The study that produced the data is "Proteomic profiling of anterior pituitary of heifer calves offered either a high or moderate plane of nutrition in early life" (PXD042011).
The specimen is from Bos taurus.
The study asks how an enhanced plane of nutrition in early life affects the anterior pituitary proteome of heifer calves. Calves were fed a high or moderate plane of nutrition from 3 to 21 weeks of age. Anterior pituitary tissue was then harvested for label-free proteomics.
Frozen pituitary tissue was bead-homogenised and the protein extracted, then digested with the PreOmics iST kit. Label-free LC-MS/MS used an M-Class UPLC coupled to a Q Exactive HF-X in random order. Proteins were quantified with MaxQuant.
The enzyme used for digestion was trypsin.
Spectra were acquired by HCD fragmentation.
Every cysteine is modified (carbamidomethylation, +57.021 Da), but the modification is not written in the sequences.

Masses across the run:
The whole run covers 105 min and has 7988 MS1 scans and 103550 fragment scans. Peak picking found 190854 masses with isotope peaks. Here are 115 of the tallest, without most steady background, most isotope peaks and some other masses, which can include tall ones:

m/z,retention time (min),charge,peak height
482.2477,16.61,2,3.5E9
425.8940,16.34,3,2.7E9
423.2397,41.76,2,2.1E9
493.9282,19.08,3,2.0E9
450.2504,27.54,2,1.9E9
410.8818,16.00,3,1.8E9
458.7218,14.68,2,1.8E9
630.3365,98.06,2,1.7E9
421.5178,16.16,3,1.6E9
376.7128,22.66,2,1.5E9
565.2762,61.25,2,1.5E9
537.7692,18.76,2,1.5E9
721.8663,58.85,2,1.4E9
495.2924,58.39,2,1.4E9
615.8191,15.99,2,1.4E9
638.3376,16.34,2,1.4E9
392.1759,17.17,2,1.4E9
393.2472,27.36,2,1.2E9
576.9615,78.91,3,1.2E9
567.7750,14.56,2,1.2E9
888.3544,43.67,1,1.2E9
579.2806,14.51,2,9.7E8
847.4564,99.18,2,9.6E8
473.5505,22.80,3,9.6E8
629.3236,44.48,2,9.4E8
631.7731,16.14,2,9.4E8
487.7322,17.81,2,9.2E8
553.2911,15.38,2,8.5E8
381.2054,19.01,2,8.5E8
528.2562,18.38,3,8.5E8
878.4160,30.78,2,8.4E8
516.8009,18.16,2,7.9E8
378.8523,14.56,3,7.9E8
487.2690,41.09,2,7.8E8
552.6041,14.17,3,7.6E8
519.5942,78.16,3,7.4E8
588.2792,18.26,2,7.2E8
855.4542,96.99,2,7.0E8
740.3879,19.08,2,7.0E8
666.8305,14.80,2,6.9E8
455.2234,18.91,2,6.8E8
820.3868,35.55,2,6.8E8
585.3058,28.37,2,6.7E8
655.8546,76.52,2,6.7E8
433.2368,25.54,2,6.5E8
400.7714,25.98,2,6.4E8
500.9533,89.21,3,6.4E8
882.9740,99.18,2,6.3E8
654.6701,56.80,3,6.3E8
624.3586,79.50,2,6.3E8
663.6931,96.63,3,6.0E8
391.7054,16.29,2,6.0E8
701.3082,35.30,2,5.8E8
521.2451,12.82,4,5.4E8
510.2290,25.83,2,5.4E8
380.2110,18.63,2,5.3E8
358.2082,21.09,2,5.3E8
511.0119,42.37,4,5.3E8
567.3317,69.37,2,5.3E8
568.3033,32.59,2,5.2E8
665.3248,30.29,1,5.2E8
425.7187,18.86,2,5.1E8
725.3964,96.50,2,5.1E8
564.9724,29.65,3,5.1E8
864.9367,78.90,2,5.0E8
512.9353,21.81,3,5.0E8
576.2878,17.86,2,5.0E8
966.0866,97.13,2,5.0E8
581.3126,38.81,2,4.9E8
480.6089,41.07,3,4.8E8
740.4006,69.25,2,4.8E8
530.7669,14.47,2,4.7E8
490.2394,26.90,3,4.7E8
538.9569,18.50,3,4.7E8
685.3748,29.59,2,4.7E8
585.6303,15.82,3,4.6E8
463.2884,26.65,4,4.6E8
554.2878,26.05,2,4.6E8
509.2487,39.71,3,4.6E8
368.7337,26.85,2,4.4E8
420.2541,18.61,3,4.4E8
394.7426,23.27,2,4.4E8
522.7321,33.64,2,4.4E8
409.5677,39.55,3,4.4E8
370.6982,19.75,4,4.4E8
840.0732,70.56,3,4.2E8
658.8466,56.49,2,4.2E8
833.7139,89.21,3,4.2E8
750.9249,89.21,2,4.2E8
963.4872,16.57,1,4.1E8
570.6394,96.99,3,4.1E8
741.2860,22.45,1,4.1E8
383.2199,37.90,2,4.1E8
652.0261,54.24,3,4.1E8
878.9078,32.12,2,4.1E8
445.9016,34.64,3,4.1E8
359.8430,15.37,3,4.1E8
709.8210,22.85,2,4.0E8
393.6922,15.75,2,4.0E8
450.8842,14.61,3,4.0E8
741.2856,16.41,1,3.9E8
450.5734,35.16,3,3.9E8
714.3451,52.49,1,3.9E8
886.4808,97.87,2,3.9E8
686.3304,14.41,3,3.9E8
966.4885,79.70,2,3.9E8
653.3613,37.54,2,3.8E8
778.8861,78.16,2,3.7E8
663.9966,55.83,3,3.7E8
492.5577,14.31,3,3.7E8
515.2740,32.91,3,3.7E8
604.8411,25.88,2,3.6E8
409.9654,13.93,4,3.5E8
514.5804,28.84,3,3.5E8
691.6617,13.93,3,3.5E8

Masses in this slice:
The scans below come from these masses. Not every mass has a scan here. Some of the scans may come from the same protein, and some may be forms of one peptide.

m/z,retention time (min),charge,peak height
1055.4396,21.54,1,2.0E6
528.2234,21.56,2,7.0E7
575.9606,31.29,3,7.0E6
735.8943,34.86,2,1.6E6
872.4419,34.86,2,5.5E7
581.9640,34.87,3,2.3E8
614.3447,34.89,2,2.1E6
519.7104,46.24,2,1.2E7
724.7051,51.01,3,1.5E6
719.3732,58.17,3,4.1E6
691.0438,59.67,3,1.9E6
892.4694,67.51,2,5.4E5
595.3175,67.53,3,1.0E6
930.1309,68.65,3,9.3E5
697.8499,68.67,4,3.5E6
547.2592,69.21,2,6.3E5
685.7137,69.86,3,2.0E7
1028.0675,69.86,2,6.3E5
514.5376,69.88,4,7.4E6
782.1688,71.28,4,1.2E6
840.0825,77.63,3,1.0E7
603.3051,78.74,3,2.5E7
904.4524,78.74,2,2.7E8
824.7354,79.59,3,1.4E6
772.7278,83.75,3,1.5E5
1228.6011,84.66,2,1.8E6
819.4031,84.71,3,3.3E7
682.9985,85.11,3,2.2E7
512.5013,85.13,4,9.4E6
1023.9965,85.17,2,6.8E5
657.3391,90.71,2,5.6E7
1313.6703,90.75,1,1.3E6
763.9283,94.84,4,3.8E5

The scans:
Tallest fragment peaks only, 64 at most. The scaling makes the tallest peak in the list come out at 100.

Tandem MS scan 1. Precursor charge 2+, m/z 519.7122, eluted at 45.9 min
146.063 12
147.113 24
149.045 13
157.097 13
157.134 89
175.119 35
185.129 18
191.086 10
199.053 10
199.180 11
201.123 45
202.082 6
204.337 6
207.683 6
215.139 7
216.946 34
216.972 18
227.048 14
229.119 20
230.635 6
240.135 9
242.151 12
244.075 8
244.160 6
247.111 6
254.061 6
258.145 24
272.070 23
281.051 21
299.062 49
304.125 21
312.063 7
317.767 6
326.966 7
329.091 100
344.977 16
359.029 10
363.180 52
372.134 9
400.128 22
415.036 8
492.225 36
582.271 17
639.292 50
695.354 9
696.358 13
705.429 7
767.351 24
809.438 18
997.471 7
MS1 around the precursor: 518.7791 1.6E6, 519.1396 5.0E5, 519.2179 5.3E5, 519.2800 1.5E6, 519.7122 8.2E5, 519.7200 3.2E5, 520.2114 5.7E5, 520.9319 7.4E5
Candidate peptides:
* CQ[Ammonia-loss]GAFEGMR (90%)
Fragment matches: 175.12 [y(1)], 363.18 [y(3)], 492.23 [y(4)], 639.29 [y(5)], 767.35 [y(7)], 272.07 [b(2)], 329.09 [b(3)], 400.13 [b(4)], 254.06 [b(2)-H2O], 312.06 [b(3)-NH3], 244.08 [a(2)], 372.13 [a(4)]

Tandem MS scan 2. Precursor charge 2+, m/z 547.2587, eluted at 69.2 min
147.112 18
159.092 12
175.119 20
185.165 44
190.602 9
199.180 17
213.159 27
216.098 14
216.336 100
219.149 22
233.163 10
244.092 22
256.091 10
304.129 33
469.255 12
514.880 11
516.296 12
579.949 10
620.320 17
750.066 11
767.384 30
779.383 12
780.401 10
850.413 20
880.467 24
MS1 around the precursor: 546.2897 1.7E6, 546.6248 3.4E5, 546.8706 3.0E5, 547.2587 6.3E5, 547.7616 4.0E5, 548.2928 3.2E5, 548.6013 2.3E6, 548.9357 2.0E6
Candidate peptides:
* NEAYFFFR (98%)
Fragment matches: 175.12 [y(1)], 469.26 [y(3)], 779.38 [y(5)], 850.41 [y(6)], 244.09 [b(2)], 216.10 [a(2)]

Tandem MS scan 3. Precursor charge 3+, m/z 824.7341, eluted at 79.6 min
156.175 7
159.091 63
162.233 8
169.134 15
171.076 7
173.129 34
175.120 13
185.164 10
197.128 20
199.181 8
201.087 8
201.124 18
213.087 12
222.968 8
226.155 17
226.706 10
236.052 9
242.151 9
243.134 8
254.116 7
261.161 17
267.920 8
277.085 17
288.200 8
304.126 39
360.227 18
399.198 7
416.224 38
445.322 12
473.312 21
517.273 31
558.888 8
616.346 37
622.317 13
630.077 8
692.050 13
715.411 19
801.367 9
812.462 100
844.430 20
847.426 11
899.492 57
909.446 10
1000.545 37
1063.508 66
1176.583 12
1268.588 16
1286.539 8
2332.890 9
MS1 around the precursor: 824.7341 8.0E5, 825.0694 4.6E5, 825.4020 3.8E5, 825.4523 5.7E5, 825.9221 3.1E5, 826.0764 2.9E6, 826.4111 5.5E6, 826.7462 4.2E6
Candidate peptides:
* EM[Oxidation]YPKPFFETWTSPVVTPGSR (90%)
Fragment matches: 175.12 [y(1)], 416.22 [y(4)], 517.27 [y(5)], 616.35 [y(6)], 715.41 [y(7)], 812.46 [y(8)], 899.49 [y(9)], 1000.55 [y(10)], 277.09 [b(2)], 399.20 [y(4)-NH3], 847.43 [y(15)-NH3++], 213.09 [b(2)-CH4SO], 169.13 [int. PV-CO], 173.13 [int. VT-CO], 197.13 [int. PV], 201.12 [int. VT], 226.16 [int. PK], 159.09 [W immonium]
Another precursor seems to contribute: LFVLLPEQSPGSFSK [z=2] - 261.16 [b(2)], 360.23 [b(3)], 473.31 [b(4)], 622.32 [y(6)], 1063.51 [y(10)], 1176.58 [y(11)]

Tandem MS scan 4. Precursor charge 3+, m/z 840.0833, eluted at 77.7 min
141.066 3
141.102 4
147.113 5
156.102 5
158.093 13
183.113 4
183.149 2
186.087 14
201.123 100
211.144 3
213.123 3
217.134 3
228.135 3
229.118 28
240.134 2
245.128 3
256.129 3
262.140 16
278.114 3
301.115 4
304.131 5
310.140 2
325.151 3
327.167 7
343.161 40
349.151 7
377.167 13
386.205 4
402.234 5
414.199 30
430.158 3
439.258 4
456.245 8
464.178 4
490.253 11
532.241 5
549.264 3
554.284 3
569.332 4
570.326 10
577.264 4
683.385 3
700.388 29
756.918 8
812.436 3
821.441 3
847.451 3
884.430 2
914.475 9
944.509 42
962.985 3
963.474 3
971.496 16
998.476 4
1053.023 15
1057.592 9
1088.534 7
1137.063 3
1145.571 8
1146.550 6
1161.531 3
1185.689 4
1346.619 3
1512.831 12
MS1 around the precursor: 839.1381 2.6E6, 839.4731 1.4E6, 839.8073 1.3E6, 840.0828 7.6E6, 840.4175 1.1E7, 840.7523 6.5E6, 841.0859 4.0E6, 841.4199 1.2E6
Candidate peptides:
* DINAYNGEEPTEKLPFPIIDDK (99%)
Fragment matches: 147.11 [y(1)], 262.14 [y(2)], 377.17 [y(3)], 490.25 [y(4)], 700.39 [y(6)], 847.45 [y(7)], 944.51 [y(8)], 1057.59 [y(9)], 1185.69 [y(10)], 1512.83 [y(13)], 756.92 [y(13)++], 821.44 [y(14)++], 914.48 [y(16)++], 971.50 [y(17)++], 1053.02 [y(18)++], 1145.57 [y(20)++], 229.12 [b(2)], 343.16 [b(3)], 414.20 [b(4)], 577.26 [b(5)], 812.44 [y(14)-H2O++], 962.99 [y(17)-NH3++], 1137.06 [y(20)-NH3++], 325.15 [b(3)-H2O], 201.12 [a(2)], 386.21 [a(4)], 549.26 [a(5)], 158.09 [int. NA-CO], 183.15 [int. LP-CO], 186.09 [int. NA], 211.14 [int. LP], 217.13 [int. PF-CO], 228.14 [int. IN], 245.13 [int. PF], 278.11 [int. YN], 301.12 [int. NGE], 349.15 [int. NAY], 430.16 [int. NGEE], 439.26 [int. PIID], 456.25 [int. PTEK], 464.18 [int. YNGE], 554.28 [int. PIIDD], 569.33 [int. PTEKL]

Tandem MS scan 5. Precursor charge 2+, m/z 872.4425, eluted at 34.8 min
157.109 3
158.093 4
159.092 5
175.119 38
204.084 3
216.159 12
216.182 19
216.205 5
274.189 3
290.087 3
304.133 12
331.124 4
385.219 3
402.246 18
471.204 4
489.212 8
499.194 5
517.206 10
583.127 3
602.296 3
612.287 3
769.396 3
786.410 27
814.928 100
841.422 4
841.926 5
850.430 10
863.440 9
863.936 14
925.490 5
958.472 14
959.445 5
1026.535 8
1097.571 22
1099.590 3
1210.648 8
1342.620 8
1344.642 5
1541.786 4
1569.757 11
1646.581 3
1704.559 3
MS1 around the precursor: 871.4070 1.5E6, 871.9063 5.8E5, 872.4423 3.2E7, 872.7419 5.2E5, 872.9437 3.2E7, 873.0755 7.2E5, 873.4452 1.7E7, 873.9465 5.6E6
Candidate peptides:
* DGTGWIATRPASEQVR (90%)
Fragment matches: 175.12 [y(1)], 274.19 [y(2)], 402.25 [y(3)], 786.41 [y(7)], 814.93 [y(15)++], 331.12 [b(4)], 517.21 [b(5)], 958.47 [b(9)], 1569.76 [b(15)], 157.11 [y(1)-H2O], 158.09 [y(1)-NH3], 385.22 [y(3)-NH3], 925.49 [y(8)-NH3], 1026.54 [y(9)-NH3], 1097.57 [y(10)-NH3], 1210.65 [y(11)-NH3], 499.19 [b(5)-H2O], 489.21 [a(5)], 863.44 [precursor-H2O++], 863.94 [precursor-NH3++], 159.09 [W immonium]

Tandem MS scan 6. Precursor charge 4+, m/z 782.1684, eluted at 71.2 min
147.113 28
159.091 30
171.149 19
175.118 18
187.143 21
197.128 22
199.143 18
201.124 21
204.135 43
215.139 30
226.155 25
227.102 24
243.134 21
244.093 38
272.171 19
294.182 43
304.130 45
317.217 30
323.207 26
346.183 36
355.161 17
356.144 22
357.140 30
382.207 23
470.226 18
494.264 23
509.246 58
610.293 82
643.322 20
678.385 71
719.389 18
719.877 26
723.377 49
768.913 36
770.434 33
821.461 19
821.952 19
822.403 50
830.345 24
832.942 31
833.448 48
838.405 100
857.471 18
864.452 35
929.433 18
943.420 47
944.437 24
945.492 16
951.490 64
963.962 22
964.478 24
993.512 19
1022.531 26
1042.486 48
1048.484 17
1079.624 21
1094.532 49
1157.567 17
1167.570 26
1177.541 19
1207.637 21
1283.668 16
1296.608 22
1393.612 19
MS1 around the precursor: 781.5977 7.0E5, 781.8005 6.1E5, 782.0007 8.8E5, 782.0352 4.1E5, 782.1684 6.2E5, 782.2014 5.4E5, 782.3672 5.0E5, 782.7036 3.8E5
Candidate peptides:
* TTSHNTMGLVVVDKPPKPSLSAWPSTVFK picked at isotope +1 (90%)
Fragment matches: 147.11 [y(1)], 294.18 [y(2)], 197.13 [y(3)++], 678.39 [y(6)], 864.45 [y(7)], 1022.53 [y(9)], 821.46 [y(15)++], 830.35 [b(8)], 943.42 [b(9)], 1042.49 [b(10)], 993.51 [b(28)+++], 323.21 [int. KPP], 159.09 [W immonium]

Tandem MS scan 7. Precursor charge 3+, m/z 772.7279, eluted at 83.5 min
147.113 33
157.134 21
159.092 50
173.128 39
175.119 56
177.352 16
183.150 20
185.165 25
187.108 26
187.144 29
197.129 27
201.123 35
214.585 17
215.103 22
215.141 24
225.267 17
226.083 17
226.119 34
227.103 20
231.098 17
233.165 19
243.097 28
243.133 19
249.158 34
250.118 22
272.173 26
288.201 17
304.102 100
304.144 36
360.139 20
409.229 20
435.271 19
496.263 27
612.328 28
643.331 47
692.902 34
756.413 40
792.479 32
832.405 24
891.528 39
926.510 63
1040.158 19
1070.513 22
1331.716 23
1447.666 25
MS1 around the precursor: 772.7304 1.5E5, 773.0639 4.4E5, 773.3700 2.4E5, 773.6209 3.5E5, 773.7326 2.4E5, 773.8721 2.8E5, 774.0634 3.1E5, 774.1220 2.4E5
Candidate peptides:
* IRFHDYLGDSWGILFSHPR (99%)
Fragment matches: 175.12 [y(1)], 272.17 [y(2)], 409.23 [y(3)], 496.26 [y(4)], 643.33 [y(5)], 756.41 [y(6)], 926.51 [y(8)], 832.41 [b(6)], 1447.67 [b(12)], 159.09 [W immonium]

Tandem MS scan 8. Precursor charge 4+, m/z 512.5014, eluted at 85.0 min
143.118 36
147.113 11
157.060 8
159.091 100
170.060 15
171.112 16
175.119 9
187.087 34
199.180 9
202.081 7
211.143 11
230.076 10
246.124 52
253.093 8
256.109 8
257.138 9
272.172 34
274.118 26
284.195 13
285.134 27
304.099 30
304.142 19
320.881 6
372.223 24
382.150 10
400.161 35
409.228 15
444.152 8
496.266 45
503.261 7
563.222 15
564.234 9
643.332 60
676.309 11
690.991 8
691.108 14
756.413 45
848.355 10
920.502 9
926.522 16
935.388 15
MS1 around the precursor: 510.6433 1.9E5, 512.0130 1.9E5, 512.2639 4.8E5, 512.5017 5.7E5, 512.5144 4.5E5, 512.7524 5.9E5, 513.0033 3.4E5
Relative to scan 7, this peptide measures about 269.19 Da lighter. The peaks in common include that scan's y(1), y(2), y(3), y(4), y(5), y(6) and y(8). Moved by the same mass: scan 7's b(6) to 563.22 (b(4) here).
Candidate peptides:
* FHDYLGDSWGILFSHPR (99%)
Fragment matches: 175.12 [y(1)], 272.17 [y(2)], 409.23 [y(3)], 496.27 [y(4)], 643.33 [y(5)], 756.41 [y(6)], 926.52 [y(8)], 285.13 [b(2)], 400.16 [b(3)], 563.22 [b(4)], 676.31 [b(5)], 848.36 [b(7)], 935.39 [b(8)], 382.15 [b(3)-H2O], 257.14 [a(2)], 143.12 [int. LG-CO], 171.11 [int. LG], 246.12 [int. SW-CO], 253.09 [int. HD], 256.11 [int. SW-H2O], 274.12 [int. SW], 284.20 [int. GIL], 159.09 [W immonium]

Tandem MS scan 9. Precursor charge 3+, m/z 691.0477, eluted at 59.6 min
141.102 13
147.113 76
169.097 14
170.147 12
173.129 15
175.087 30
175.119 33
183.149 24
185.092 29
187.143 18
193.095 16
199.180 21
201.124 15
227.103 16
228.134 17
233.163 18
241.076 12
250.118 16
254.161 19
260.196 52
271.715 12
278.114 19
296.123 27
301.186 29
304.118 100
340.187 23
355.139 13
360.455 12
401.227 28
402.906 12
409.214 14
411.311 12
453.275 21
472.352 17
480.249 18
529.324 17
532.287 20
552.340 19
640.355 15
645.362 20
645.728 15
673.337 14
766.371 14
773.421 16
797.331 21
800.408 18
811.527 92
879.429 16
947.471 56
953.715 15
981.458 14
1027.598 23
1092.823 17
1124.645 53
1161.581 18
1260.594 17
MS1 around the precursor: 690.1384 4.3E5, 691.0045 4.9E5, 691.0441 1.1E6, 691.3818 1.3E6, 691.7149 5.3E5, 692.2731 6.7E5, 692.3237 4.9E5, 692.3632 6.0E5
Candidate peptides:
* RPFKW[Oxidation]SEPSEPLELVIK (70%)
Fragment matches: 147.11 [y(1)], 260.20 [y(2)], 472.35 [y(4)], 811.53 [y(7)], 1027.60 [y(9)], 1124.65 [y(10)], 254.16 [b(2)], 401.23 [b(3)], 529.32 [b(4)], 947.47 [b(7)], 1260.59 [b(10)], 800.41 [b(13)++], 340.19 [int. EPL], 552.34 [int. PLELV]

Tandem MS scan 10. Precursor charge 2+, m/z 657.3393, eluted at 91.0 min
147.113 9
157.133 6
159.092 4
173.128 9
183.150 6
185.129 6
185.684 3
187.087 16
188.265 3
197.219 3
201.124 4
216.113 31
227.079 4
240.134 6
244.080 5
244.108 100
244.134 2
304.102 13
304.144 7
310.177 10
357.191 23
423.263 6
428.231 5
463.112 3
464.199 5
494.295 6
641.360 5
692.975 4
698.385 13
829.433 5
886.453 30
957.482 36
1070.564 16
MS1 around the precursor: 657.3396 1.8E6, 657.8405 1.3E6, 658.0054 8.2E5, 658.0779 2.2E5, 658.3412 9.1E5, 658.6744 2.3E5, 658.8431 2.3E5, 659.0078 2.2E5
Candidate peptides:
* GWLAGMGFALYK (99%)
Fragment matches: 147.11 [y(1)], 310.18 [y(2)], 423.26 [y(3)], 494.30 [y(4)], 641.36 [y(5)], 698.39 [y(6)], 829.43 [y(7)], 886.45 [y(8)], 957.48 [y(9)], 1070.56 [y(10)], 244.11 [b(2)], 357.19 [b(3)], 428.23 [b(4)], 216.11 [a(2)], 157.13 [int. LA-CO], 185.13 [int. LA], 159.09 [W immonium]

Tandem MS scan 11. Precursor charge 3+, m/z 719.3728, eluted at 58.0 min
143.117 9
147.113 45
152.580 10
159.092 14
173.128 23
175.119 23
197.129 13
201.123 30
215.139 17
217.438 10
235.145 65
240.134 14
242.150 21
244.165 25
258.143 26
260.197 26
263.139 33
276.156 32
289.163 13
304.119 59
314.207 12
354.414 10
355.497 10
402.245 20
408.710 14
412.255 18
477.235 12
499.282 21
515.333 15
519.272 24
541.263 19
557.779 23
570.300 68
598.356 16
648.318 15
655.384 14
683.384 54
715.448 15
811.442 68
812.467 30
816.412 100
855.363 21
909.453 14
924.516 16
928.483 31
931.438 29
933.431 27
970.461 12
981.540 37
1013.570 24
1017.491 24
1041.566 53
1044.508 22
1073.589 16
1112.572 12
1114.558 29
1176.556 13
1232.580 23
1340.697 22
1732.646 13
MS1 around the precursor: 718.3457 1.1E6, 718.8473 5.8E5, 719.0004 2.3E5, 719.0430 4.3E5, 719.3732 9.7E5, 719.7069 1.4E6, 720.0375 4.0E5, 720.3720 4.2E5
Candidate peptides:
* NRDLAIQLGMLDPAEKDEK (99%)
Fragment matches: 147.11 [y(1)], 276.16 [y(2)], 519.27 [y(4)], 648.32 [y(5)], 816.41 [y(7)], 408.71 [y(7)++], 931.44 [y(8)], 1044.51 [y(9)], 1232.58 [y(11)], 570.30 [b(5)], 683.38 [b(6)], 811.44 [b(7)], 924.52 [b(8)], 981.54 [b(9)], 1112.57 [b(10)], 1340.70 [b(12)], 258.14 [y(2)-H2O], 655.38 [a(6)], 412.26 [int. IQLG], 541.26 [int. PAEKD]

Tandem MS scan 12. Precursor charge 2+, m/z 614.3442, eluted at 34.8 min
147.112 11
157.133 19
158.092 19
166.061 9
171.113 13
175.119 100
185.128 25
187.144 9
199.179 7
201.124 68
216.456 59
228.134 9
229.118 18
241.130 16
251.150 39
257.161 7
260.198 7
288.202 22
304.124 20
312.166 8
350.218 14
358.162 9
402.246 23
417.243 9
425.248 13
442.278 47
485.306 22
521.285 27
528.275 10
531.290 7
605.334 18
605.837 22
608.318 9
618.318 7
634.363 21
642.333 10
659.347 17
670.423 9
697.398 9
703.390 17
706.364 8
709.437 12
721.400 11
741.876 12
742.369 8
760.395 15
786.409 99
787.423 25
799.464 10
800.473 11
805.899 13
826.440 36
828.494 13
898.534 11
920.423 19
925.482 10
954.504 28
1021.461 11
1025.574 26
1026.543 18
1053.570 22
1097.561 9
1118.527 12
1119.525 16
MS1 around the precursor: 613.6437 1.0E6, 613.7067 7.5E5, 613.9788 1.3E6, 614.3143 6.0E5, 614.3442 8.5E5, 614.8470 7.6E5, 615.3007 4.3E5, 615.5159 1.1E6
Against scan 5, this peptide measures about 516.20 Da lighter. The peaks in common include scan 5's y(1), y(3) and y(7). Shifted by that mass: scan 5's b(9) to 442.28 (b(4) here), b(15) to 1053.57 (b(10) here).
Candidate peptides:
* IATRPASEQVR (99%)
Fragment matches: 175.12 [y(1)], 402.25 [y(3)], 531.29 [y(4)], 618.32 [y(5)], 786.41 [y(7)], 185.13 [b(2)], 442.28 [b(4)], 697.40 [b(7)], 826.44 [b(8)], 954.50 [b(9)], 1053.57 [b(10)], 158.09 [y(1)-NH3], 257.16 [y(2)-NH3], 925.48 [y(8)-NH3], 1026.54 [y(9)-NH3], 1097.56 [y(10)-NH3], 425.25 [b(4)-NH3], 157.13 [a(2)], 1025.57 [a(10)], 605.33 [precursor-H2O++], 605.84 [precursor-NH3++], 228.13 [int. QV]

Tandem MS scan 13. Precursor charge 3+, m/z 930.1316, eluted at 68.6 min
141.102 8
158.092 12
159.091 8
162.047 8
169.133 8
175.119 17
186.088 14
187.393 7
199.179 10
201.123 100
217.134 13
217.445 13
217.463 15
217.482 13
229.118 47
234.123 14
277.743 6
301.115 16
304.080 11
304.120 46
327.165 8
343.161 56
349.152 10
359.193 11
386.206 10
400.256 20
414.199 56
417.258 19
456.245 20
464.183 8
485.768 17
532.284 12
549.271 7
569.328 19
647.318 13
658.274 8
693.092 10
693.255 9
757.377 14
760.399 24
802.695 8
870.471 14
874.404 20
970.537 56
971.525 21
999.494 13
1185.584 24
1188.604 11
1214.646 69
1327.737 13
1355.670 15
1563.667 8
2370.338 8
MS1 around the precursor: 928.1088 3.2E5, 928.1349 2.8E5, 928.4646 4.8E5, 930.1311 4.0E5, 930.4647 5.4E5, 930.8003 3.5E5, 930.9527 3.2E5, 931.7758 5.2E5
Relative to scan 4, this peptide measures about 270.14 Da heavier. The peaks in common include that scan's b(2), b(3) and b(4). Shifted by that mass: scan 4's y(1) to 417.26 (y(3) here), y(2) to 532.28 (y(4) here), y(3) to 647.32 (y(5) here), y(4) to 760.40 (y(6) here), y(6) to 970.54 (y(8) here).
Candidate peptides:
* DINAYNGEEPTEKLPFPIIDDKNR (90%)
Fragment matches: 175.12 [y(1)], 417.26 [y(3)], 532.28 [y(4)], 647.32 [y(5)], 760.40 [y(6)], 970.54 [y(8)], 485.77 [y(8)++], 1214.65 [y(10)], 1327.74 [y(11)], 229.12 [b(2)], 343.16 [b(3)], 414.20 [b(4)], 158.09 [y(1)-NH3], 201.12 [a(2)], 386.21 [a(4)], 186.09 [int. NA], 301.12 [int. NGE], 349.15 [int. NAY], 359.19 [int. TEK], 456.25 [int. PTEK], 569.33 [int. PTEKL]

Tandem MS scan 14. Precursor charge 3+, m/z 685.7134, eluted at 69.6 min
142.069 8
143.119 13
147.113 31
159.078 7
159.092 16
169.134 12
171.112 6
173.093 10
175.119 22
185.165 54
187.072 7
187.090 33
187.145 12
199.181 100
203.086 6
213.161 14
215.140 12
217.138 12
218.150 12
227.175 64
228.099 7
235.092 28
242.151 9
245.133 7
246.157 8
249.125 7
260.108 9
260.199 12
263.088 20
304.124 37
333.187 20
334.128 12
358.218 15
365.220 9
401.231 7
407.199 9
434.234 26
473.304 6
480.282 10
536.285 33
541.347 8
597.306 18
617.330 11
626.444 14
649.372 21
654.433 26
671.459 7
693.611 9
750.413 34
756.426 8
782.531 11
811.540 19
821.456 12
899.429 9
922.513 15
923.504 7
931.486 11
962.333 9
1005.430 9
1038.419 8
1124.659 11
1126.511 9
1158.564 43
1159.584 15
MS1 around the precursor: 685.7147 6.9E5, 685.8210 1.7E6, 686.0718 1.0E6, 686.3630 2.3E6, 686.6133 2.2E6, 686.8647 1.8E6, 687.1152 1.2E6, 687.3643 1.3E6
Candidate peptides:
* RPFKWSEPSEPLELVIK (90%)
Fragment matches: 147.11 [y(1)], 260.20 [y(2)], 811.54 [y(7)], 1124.66 [y(10)], 401.23 [b(3)], 931.49 [b(7)], 159.09 [W immonium]

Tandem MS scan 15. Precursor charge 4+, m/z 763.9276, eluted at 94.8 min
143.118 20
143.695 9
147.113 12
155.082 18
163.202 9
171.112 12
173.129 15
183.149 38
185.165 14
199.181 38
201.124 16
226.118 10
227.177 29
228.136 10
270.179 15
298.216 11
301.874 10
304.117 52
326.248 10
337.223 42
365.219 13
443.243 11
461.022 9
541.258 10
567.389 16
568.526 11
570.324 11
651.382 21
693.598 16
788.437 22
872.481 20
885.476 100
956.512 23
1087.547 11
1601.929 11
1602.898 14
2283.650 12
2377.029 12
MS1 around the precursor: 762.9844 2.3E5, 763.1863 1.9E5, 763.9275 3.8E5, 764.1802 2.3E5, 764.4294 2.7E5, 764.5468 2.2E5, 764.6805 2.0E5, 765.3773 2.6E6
Candidate peptides:
* LIVAGLYPKPTLTAYPGPIMAPGESLNLR (90%)
Fragment matches: 788.44 [y(7)], 885.48 [y(8)], 443.24 [y(8)++], 956.51 [y(9)], 1087.55 [y(10)], 227.18 [b(2)], 326.25 [b(3)], 567.39 [b(6)], 1601.93 [b(15)], 199.18 [a(2)], 226.12 [int. APG], 228.14 [int. VAG], 365.22 [int. PGPI]

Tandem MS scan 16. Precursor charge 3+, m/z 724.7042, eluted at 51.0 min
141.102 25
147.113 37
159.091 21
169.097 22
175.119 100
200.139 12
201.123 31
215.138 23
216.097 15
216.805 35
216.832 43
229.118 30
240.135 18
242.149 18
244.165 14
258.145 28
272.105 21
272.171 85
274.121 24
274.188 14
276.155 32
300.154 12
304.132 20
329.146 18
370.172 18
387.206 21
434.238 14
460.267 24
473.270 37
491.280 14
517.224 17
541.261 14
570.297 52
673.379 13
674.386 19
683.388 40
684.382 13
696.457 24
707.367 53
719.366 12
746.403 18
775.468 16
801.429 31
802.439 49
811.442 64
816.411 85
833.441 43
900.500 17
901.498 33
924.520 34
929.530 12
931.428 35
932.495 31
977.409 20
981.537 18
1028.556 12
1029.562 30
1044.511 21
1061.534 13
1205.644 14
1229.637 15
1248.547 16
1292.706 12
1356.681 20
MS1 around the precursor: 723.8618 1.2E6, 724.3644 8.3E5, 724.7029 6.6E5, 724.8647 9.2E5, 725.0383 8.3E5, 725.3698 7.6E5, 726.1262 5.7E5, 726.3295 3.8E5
Compared with scan 11, the neutral mass is about 15.99 Da heavier. Shared peaks include that scan's b(7), b(8), b(9), y(1), y(2), y(7), y(8) and y(9). Moved by the same mass: that scan's b(12) to 1356.68.
Candidate peptides:
* NRDLAIQLGM[Oxidation]LDPAEKDEK (99%)
Fragment matches: 147.11 [y(1)], 276.16 [y(2)], 719.37 [y(6)], 816.41 [y(7)], 931.43 [y(8)], 1044.51 [y(9)], 570.30 [b(5)], 683.39 [b(6)], 811.44 [b(7)], 924.52 [b(8)], 981.54 [b(9)], 491.28 [b(9)++], 1356.68 [b(12)], 258.15 [y(2)-H2O], 300.15 [int. DLA], 541.26 [int. PAEKD]

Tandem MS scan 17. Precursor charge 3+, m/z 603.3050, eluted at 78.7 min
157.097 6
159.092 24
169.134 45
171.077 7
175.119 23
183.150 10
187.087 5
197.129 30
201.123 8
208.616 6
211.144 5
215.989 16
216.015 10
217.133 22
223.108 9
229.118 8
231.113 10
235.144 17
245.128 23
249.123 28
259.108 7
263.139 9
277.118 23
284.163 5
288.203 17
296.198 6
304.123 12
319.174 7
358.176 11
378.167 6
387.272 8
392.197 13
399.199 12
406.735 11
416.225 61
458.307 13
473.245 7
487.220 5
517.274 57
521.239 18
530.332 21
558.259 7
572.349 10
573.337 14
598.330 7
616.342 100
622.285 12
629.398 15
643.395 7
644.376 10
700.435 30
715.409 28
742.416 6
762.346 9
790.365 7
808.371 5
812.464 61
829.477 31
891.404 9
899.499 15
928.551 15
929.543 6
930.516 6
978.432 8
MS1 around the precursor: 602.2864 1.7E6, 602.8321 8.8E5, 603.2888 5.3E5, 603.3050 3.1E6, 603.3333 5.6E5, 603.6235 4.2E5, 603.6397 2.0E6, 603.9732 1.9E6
Relative to scan 3, this peptide measures about 664.29 Da lighter. The peaks in common include scan 3's y(1), y(4), y(5), y(6), y(7), y(8) and y(9).
Candidate peptides:
* PFFETWTSPVVTPGSR (99%)
Fragment matches: 175.12 [y(1)], 319.17 [y(3)], 416.23 [y(4)], 208.62 [y(4)++], 517.27 [y(5)], 616.34 [y(6)], 715.41 [y(7)], 812.46 [y(8)], 406.74 [y(8)++], 899.50 [y(9)], 245.13 [b(2)], 392.20 [b(3)], 521.24 [b(4)], 622.29 [b(5)], 808.37 [b(6)], 399.20 [y(4)-NH3], 598.33 [y(6)-H2O], 891.40 [b(7)-H2O], 978.43 [b(8)-H2O], 217.13 [a(2)], 169.13 [int. PV-CO], 197.13 [int. PV], 201.12 [int. VT], 249.12 [int. FE-CO], 259.11 [int. FE-H2O], 277.12 [int. FE], 284.16 [int. SPV], 296.20 [int. PVV], 378.17 [int. FET], 159.09 [W immonium]

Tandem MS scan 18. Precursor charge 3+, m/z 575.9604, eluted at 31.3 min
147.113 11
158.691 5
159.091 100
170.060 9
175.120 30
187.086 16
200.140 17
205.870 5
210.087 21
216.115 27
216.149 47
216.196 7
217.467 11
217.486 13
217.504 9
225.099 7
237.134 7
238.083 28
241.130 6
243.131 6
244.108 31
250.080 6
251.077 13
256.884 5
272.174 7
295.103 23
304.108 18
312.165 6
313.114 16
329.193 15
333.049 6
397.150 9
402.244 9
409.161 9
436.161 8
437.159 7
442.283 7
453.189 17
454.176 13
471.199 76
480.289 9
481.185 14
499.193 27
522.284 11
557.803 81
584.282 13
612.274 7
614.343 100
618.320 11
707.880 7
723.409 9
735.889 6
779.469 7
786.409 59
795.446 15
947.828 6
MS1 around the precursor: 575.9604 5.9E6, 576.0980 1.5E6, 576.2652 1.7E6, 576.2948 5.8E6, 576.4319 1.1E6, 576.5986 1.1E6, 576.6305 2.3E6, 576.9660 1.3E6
Candidate peptides:
* D[Dehydrated]GTGWIATRPASEQVR (45%)
* DGT[Dehydrated]GWIATRPASEQVR (45%)
The site of the modification is ambiguous.
Fragment matches, taking the likeliest candidate: 175.12 [y(1)], 402.24 [y(3)], 618.32 [y(5)], 786.41 [y(7)], 522.28 [y(9)++], 557.80 [y(10)++], 614.34 [y(11)++], 735.89 [y(13)++], 313.11 [b(4)], 499.19 [b(5)], 612.27 [b(6)], 238.08 [b(3)-H2O], 295.10 [b(4)-H2O], 481.19 [b(5)-H2O], 471.20 [a(5)], 584.28 [a(6)], 244.11 [int. GW], 329.19 [int. ATR], 159.09 [W immonium]

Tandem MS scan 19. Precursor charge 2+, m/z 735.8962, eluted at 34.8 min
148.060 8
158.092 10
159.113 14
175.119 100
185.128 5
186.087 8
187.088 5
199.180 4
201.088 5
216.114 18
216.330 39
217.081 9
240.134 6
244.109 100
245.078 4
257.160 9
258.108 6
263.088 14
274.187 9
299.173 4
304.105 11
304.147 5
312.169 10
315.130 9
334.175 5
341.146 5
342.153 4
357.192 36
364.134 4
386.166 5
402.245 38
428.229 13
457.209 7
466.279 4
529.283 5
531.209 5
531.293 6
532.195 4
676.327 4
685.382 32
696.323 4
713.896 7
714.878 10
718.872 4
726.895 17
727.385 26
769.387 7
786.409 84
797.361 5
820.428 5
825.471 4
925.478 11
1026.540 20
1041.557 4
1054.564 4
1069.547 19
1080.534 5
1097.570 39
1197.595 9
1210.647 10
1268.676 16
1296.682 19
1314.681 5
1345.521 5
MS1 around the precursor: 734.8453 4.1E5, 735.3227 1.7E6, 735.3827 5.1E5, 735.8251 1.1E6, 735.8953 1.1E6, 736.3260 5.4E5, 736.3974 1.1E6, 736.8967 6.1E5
Compared with scan 12, this peptide measures about 243.10 Da heavier. Recurring here: scan 12's y(1), y(3), y(4) and y(7). Shifted by that mass: scan 12's b(2) to 428.23 (b(4) here), b(4) to 685.38 (b(6) here), b(8) to 1069.55 (b(10) here), b(9) to 1197.60 (b(11) here), b(10) to 1296.68 (b(12) here).
Candidate peptides:
* GWIATRPASEQVR (99%)
Fragment matches: 175.12 [y(1)], 274.19 [y(2)], 402.25 [y(3)], 531.29 [y(4)], 786.41 [y(7)], 244.11 [b(2)], 357.19 [b(3)], 428.23 [b(4)], 529.28 [b(5)], 685.38 [b(6)], 1069.55 [b(10)], 1197.60 [b(11)], 1296.68 [b(12)], 158.09 [y(1)-NH3], 257.16 [y(2)-NH3], 769.39 [y(7)-NH3], 925.48 [y(8)-NH3], 1026.54 [y(9)-NH3], 1097.57 [y(10)-NH3], 1210.65 [y(11)-NH3], 216.11 [a(2)], 1268.68 [a(12)], 726.90 [precursor-H2O++], 727.39 [precursor-NH3++], 185.13 [int. IA], 217.08 [int. SE], 258.11 [int. EQ]

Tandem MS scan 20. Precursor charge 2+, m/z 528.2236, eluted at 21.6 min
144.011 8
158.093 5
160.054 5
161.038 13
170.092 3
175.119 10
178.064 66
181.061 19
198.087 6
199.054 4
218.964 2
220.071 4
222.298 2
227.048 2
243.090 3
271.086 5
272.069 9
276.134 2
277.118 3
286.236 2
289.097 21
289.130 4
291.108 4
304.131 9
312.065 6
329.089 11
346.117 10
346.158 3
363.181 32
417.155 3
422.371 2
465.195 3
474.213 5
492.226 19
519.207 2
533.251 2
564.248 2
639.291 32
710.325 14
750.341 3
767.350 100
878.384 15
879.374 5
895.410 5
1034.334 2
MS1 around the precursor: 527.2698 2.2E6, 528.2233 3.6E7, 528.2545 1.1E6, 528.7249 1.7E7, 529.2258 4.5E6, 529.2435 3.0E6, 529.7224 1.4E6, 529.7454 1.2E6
Against scan 1, this peptide measures about 17.02 Da heavier. Recurring here: that scan's y(1), y(3), y(4), y(5) and y(7). Moved by the same mass: scan 1's b(2) to 289.10, b(3) to 346.12, b(4) to 417.16.
Candidate peptides:
* CQGAFEGMR (99%)
Fragment matches: 175.12 [y(1)], 363.18 [y(3)], 492.23 [y(4)], 639.29 [y(5)], 710.33 [y(6)], 767.35 [y(7)], 895.41 [y(8)], 289.10 [b(2)], 346.12 [b(3)], 417.16 [b(4)], 158.09 [y(1)-NH3], 289.13 [y(2)-NH3], 346.16 [y(3)-NH3], 474.21 [y(4)-H2O], 878.38 [y(8)-NH3], 271.09 [b(2)-H2O], 272.07 [b(2)-NH3], 329.09 [b(3)-NH3], 276.13 [int. GAF], 277.12 [int. FE]

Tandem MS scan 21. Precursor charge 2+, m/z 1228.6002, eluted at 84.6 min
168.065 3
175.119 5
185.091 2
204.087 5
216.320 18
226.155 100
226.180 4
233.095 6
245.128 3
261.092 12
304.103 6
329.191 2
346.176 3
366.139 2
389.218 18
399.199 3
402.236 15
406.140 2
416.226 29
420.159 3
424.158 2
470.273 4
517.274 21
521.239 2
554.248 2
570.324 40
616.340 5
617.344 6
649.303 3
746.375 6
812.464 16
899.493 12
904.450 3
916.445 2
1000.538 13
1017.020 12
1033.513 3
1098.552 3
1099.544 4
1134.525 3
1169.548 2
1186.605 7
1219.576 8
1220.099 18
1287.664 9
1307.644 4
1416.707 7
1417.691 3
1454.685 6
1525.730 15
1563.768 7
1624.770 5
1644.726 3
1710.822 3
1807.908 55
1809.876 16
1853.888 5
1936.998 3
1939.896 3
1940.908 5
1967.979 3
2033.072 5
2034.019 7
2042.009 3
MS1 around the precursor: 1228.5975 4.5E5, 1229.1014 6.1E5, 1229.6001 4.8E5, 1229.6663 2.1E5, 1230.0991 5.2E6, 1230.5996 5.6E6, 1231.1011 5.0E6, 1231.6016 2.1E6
Relative to scan 3, this peptide measures about 15.99 Da lighter. Shared peaks include that scan's y(1), y(4), y(5), y(6), y(8), y(9) and y(10). Shifted by that mass: scan 3's b(2) to 261.09.
Candidate peptides:
* EMYPKPFFETWTSPVVTPGSR (99%)
Fragment matches: 175.12 [y(1)], 416.23 [y(4)], 517.27 [y(5)], 616.34 [y(6)], 812.46 [y(8)], 899.49 [y(9)], 1000.54 [y(10)], 1186.61 [y(11)], 1287.66 [y(12)], 1416.71 [y(13)], 1563.77 [y(14)], 1710.82 [y(15)], 1807.91 [y(16)], 904.45 [y(16)++], 2033.07 [y(18)], 1017.02 [y(18)++], 1098.55 [y(19)++], 261.09 [b(2)], 424.16 [b(3)], 649.30 [b(5)], 1169.55 [b(9)], 1644.73 [b(13)], 1939.90 [b(16)], 245.13 [y(2)-NH3], 399.20 [y(4)-NH3], 406.14 [b(3)-H2O], 233.10 [a(2)], 1219.58 [precursor-H2O++], 1220.10 [precursor-NH3++], 185.09 [int. SP], 226.16 [int. PK], 389.22 [int. YPK], 470.27 [int. PKPF], 521.24 [int. PFFE], 617.34 [int. PKPFF], 1940.91 [b(16) isotope]

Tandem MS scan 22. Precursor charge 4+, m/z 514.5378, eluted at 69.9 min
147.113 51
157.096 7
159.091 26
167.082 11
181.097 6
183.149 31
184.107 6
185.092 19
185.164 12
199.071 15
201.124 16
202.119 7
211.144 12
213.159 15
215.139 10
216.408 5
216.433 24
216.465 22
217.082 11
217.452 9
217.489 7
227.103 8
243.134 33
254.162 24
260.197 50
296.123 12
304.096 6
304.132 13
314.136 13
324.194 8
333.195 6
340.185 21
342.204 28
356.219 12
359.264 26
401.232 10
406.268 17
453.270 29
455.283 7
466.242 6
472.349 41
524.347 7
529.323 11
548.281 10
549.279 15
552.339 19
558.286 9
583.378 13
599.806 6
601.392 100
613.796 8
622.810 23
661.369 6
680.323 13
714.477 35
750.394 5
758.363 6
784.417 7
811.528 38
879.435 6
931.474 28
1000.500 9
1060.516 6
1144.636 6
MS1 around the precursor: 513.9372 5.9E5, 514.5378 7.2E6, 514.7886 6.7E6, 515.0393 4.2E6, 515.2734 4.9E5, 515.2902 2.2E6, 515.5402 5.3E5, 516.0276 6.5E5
The same neutral mass as scan 14, at another charge and at about the same time. Recurring here: scan 14's b(3), b(7), y(1), y(2) and y(7).
Candidate peptides:
* RPFKWSEPSEPLELVIK (99%)
Fragment matches: 147.11 [y(1)], 260.20 [y(2)], 359.26 [y(3)], 472.35 [y(4)], 601.39 [y(5)], 714.48 [y(6)], 811.53 [y(7)], 406.27 [y(7)++], 254.16 [b(2)], 401.23 [b(3)], 529.32 [b(4)], 931.47 [b(7)], 466.24 [b(7)++], 558.29 [b(9)++], 622.81 [b(10)++], 583.38 [y(5)-H2O], 784.42 [b(6)-H2O], 549.28 [b(9)-H2O++], 613.80 [b(10)-H2O++], 157.10 [int. PS-CO], 167.08 [int. PS-H2O], 183.15 [int. PL-CO], 185.09 [int. PS], 185.16 [int. LV-CO], 199.07 [int. SE-H2O], 211.14 [int. PL], 213.16 [int. LV], 215.14 [int. LE-CO], 217.08 [int. SE], 227.10 [int. EP], 243.13 [int. LE], 296.12 [int. SEP-H2O], 314.14 [int. SEP], 324.19 [int. ELV-H2O], 340.19 [int. EPL], 342.20 [int. ELV], 356.22 [int. LEL], 453.27 [int. PLEL], 552.34 [int. PLELV], 159.09 [W immonium]

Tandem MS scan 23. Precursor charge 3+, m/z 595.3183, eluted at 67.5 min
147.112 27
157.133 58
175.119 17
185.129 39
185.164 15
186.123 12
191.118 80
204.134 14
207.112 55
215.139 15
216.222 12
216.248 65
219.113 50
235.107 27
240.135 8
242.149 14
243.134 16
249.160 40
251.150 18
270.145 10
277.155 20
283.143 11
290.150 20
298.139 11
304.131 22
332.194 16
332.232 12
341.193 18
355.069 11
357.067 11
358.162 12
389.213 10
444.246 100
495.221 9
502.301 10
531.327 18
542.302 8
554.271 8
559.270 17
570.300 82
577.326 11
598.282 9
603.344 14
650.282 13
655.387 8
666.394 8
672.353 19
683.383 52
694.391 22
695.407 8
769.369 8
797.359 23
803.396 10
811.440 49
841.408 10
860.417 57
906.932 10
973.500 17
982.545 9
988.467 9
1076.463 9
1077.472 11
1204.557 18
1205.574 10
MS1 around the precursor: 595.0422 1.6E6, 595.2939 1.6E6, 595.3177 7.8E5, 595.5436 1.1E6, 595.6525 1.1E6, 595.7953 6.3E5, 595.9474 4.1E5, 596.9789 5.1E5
Against scan 11, the neutral mass is about 372.16 Da lighter. Recurring here: that scan's b(5), b(6), b(7) and y(1). Moved by the same mass: that scan's y(7) to 444.25 (y(4) here), y(8) to 559.27 (y(5) here), y(9) to 672.35 (y(6) here), y(11) to 860.42 (y(8) here).
Candidate peptides:
* NRDLAIQLGMLDPAEK (99%)
Fragment matches: 147.11 [y(1)], 444.25 [y(4)], 559.27 [y(5)], 672.35 [y(6)], 803.40 [y(7)], 860.42 [y(8)], 973.50 [y(9)], 570.30 [b(5)], 683.38 [b(6)], 811.44 [b(7)], 542.30 [a(5)], 655.39 [a(6)], 298.14 [int. PAE]

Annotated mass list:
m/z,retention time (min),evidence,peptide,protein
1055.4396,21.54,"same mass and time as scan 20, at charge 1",CQGAFEGMR,IGSF1
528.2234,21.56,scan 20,CQGAFEGMR,IGSF1
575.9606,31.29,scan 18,D[Dehydrated]GTGWIATRPASEQVR (site uncertain),IGSF1
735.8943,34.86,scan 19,GWIATRPASEQVR,IGSF1
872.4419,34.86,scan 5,DGTGWIATRPASEQVR,IGSF1
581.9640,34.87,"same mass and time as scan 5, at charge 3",DGTGWIATRPASEQVR,IGSF1
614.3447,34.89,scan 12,IATRPASEQVR,IGSF1
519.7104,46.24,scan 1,CQ[Ammonia-loss]GAFEGMR,IGSF1
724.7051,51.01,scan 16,NRDLAIQLGM[Oxidation]LDPAEKDEK,PRDX6
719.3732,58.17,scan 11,NRDLAIQLGMLDPAEKDEK,PRDX6
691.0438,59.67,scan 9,RPFKW[Oxidation]SEPSEPLELVIK (uncertain),"IGSF1, if the peptide is right"
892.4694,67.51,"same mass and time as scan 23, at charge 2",NRDLAIQLGMLDPAEK,PRDX6
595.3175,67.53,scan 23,NRDLAIQLGMLDPAEK,PRDX6
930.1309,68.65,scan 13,DINAYNGEEPTEKLPFPIIDDKNR,PRDX6
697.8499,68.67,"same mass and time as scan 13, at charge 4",DINAYNGEEPTEKLPFPIIDDKNR,PRDX6
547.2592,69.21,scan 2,NEAYFFFR,IGSF1
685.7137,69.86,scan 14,RPFKWSEPSEPLELVIK,IGSF1
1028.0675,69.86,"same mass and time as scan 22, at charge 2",RPFKWSEPSEPLELVIK,IGSF1
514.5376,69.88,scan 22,RPFKWSEPSEPLELVIK,IGSF1
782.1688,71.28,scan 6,TTSHNTMGLVVVDKPPKPSLSAWPSTVFK picked at isotope +1,IGSF1
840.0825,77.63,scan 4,DINAYNGEEPTEKLPFPIIDDK,PRDX6
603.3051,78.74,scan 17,PFFETWTSPVVTPGSR,IGSF1
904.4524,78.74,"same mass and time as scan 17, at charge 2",PFFETWTSPVVTPGSR,IGSF1
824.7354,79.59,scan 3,EM[Oxidation]YPKPFFETWTSPVVTPGSR,IGSF1
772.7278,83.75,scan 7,IRFHDYLGDSWGILFSHPR,PRDX6
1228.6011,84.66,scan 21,EMYPKPFFETWTSPVVTPGSR,IGSF1
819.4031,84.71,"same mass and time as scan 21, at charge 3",EMYPKPFFETWTSPVVTPGSR,IGSF1
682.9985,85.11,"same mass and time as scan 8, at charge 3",FHDYLGDSWGILFSHPR,PRDX6
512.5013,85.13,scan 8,FHDYLGDSWGILFSHPR,PRDX6
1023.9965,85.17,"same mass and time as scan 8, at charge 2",FHDYLGDSWGILFSHPR,PRDX6
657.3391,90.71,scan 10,GWLAGMGFALYK,IGSF1
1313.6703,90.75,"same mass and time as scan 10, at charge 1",GWLAGMGFALYK,IGSF1
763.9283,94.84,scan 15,LIVAGLYPKPTLTAYPGPIMAPGESLNLR,IGSF1

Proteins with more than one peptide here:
- Scans 1, 2, 3, 5, 6, 10, 12, 14, 15, 17, 18, 19, 20, 21 and 22: 11 peptides of Immunoglobulin superfamily member 1 (IGSF1, A0AAA9SNC4). These scans cover residues 261-289, 319-326, 446-474, 669-684, 747-758, 799-836 and 937-945 of its 1378 residues. Scan 9 may belong here too.
- Scans 4, 7, 8, 11, 13, 16 and 23: 6 peptides of Peroxiredoxin-6 (PRDX6, O77834). These scans cover residues 23-41 and 85-125 of its 224 residues.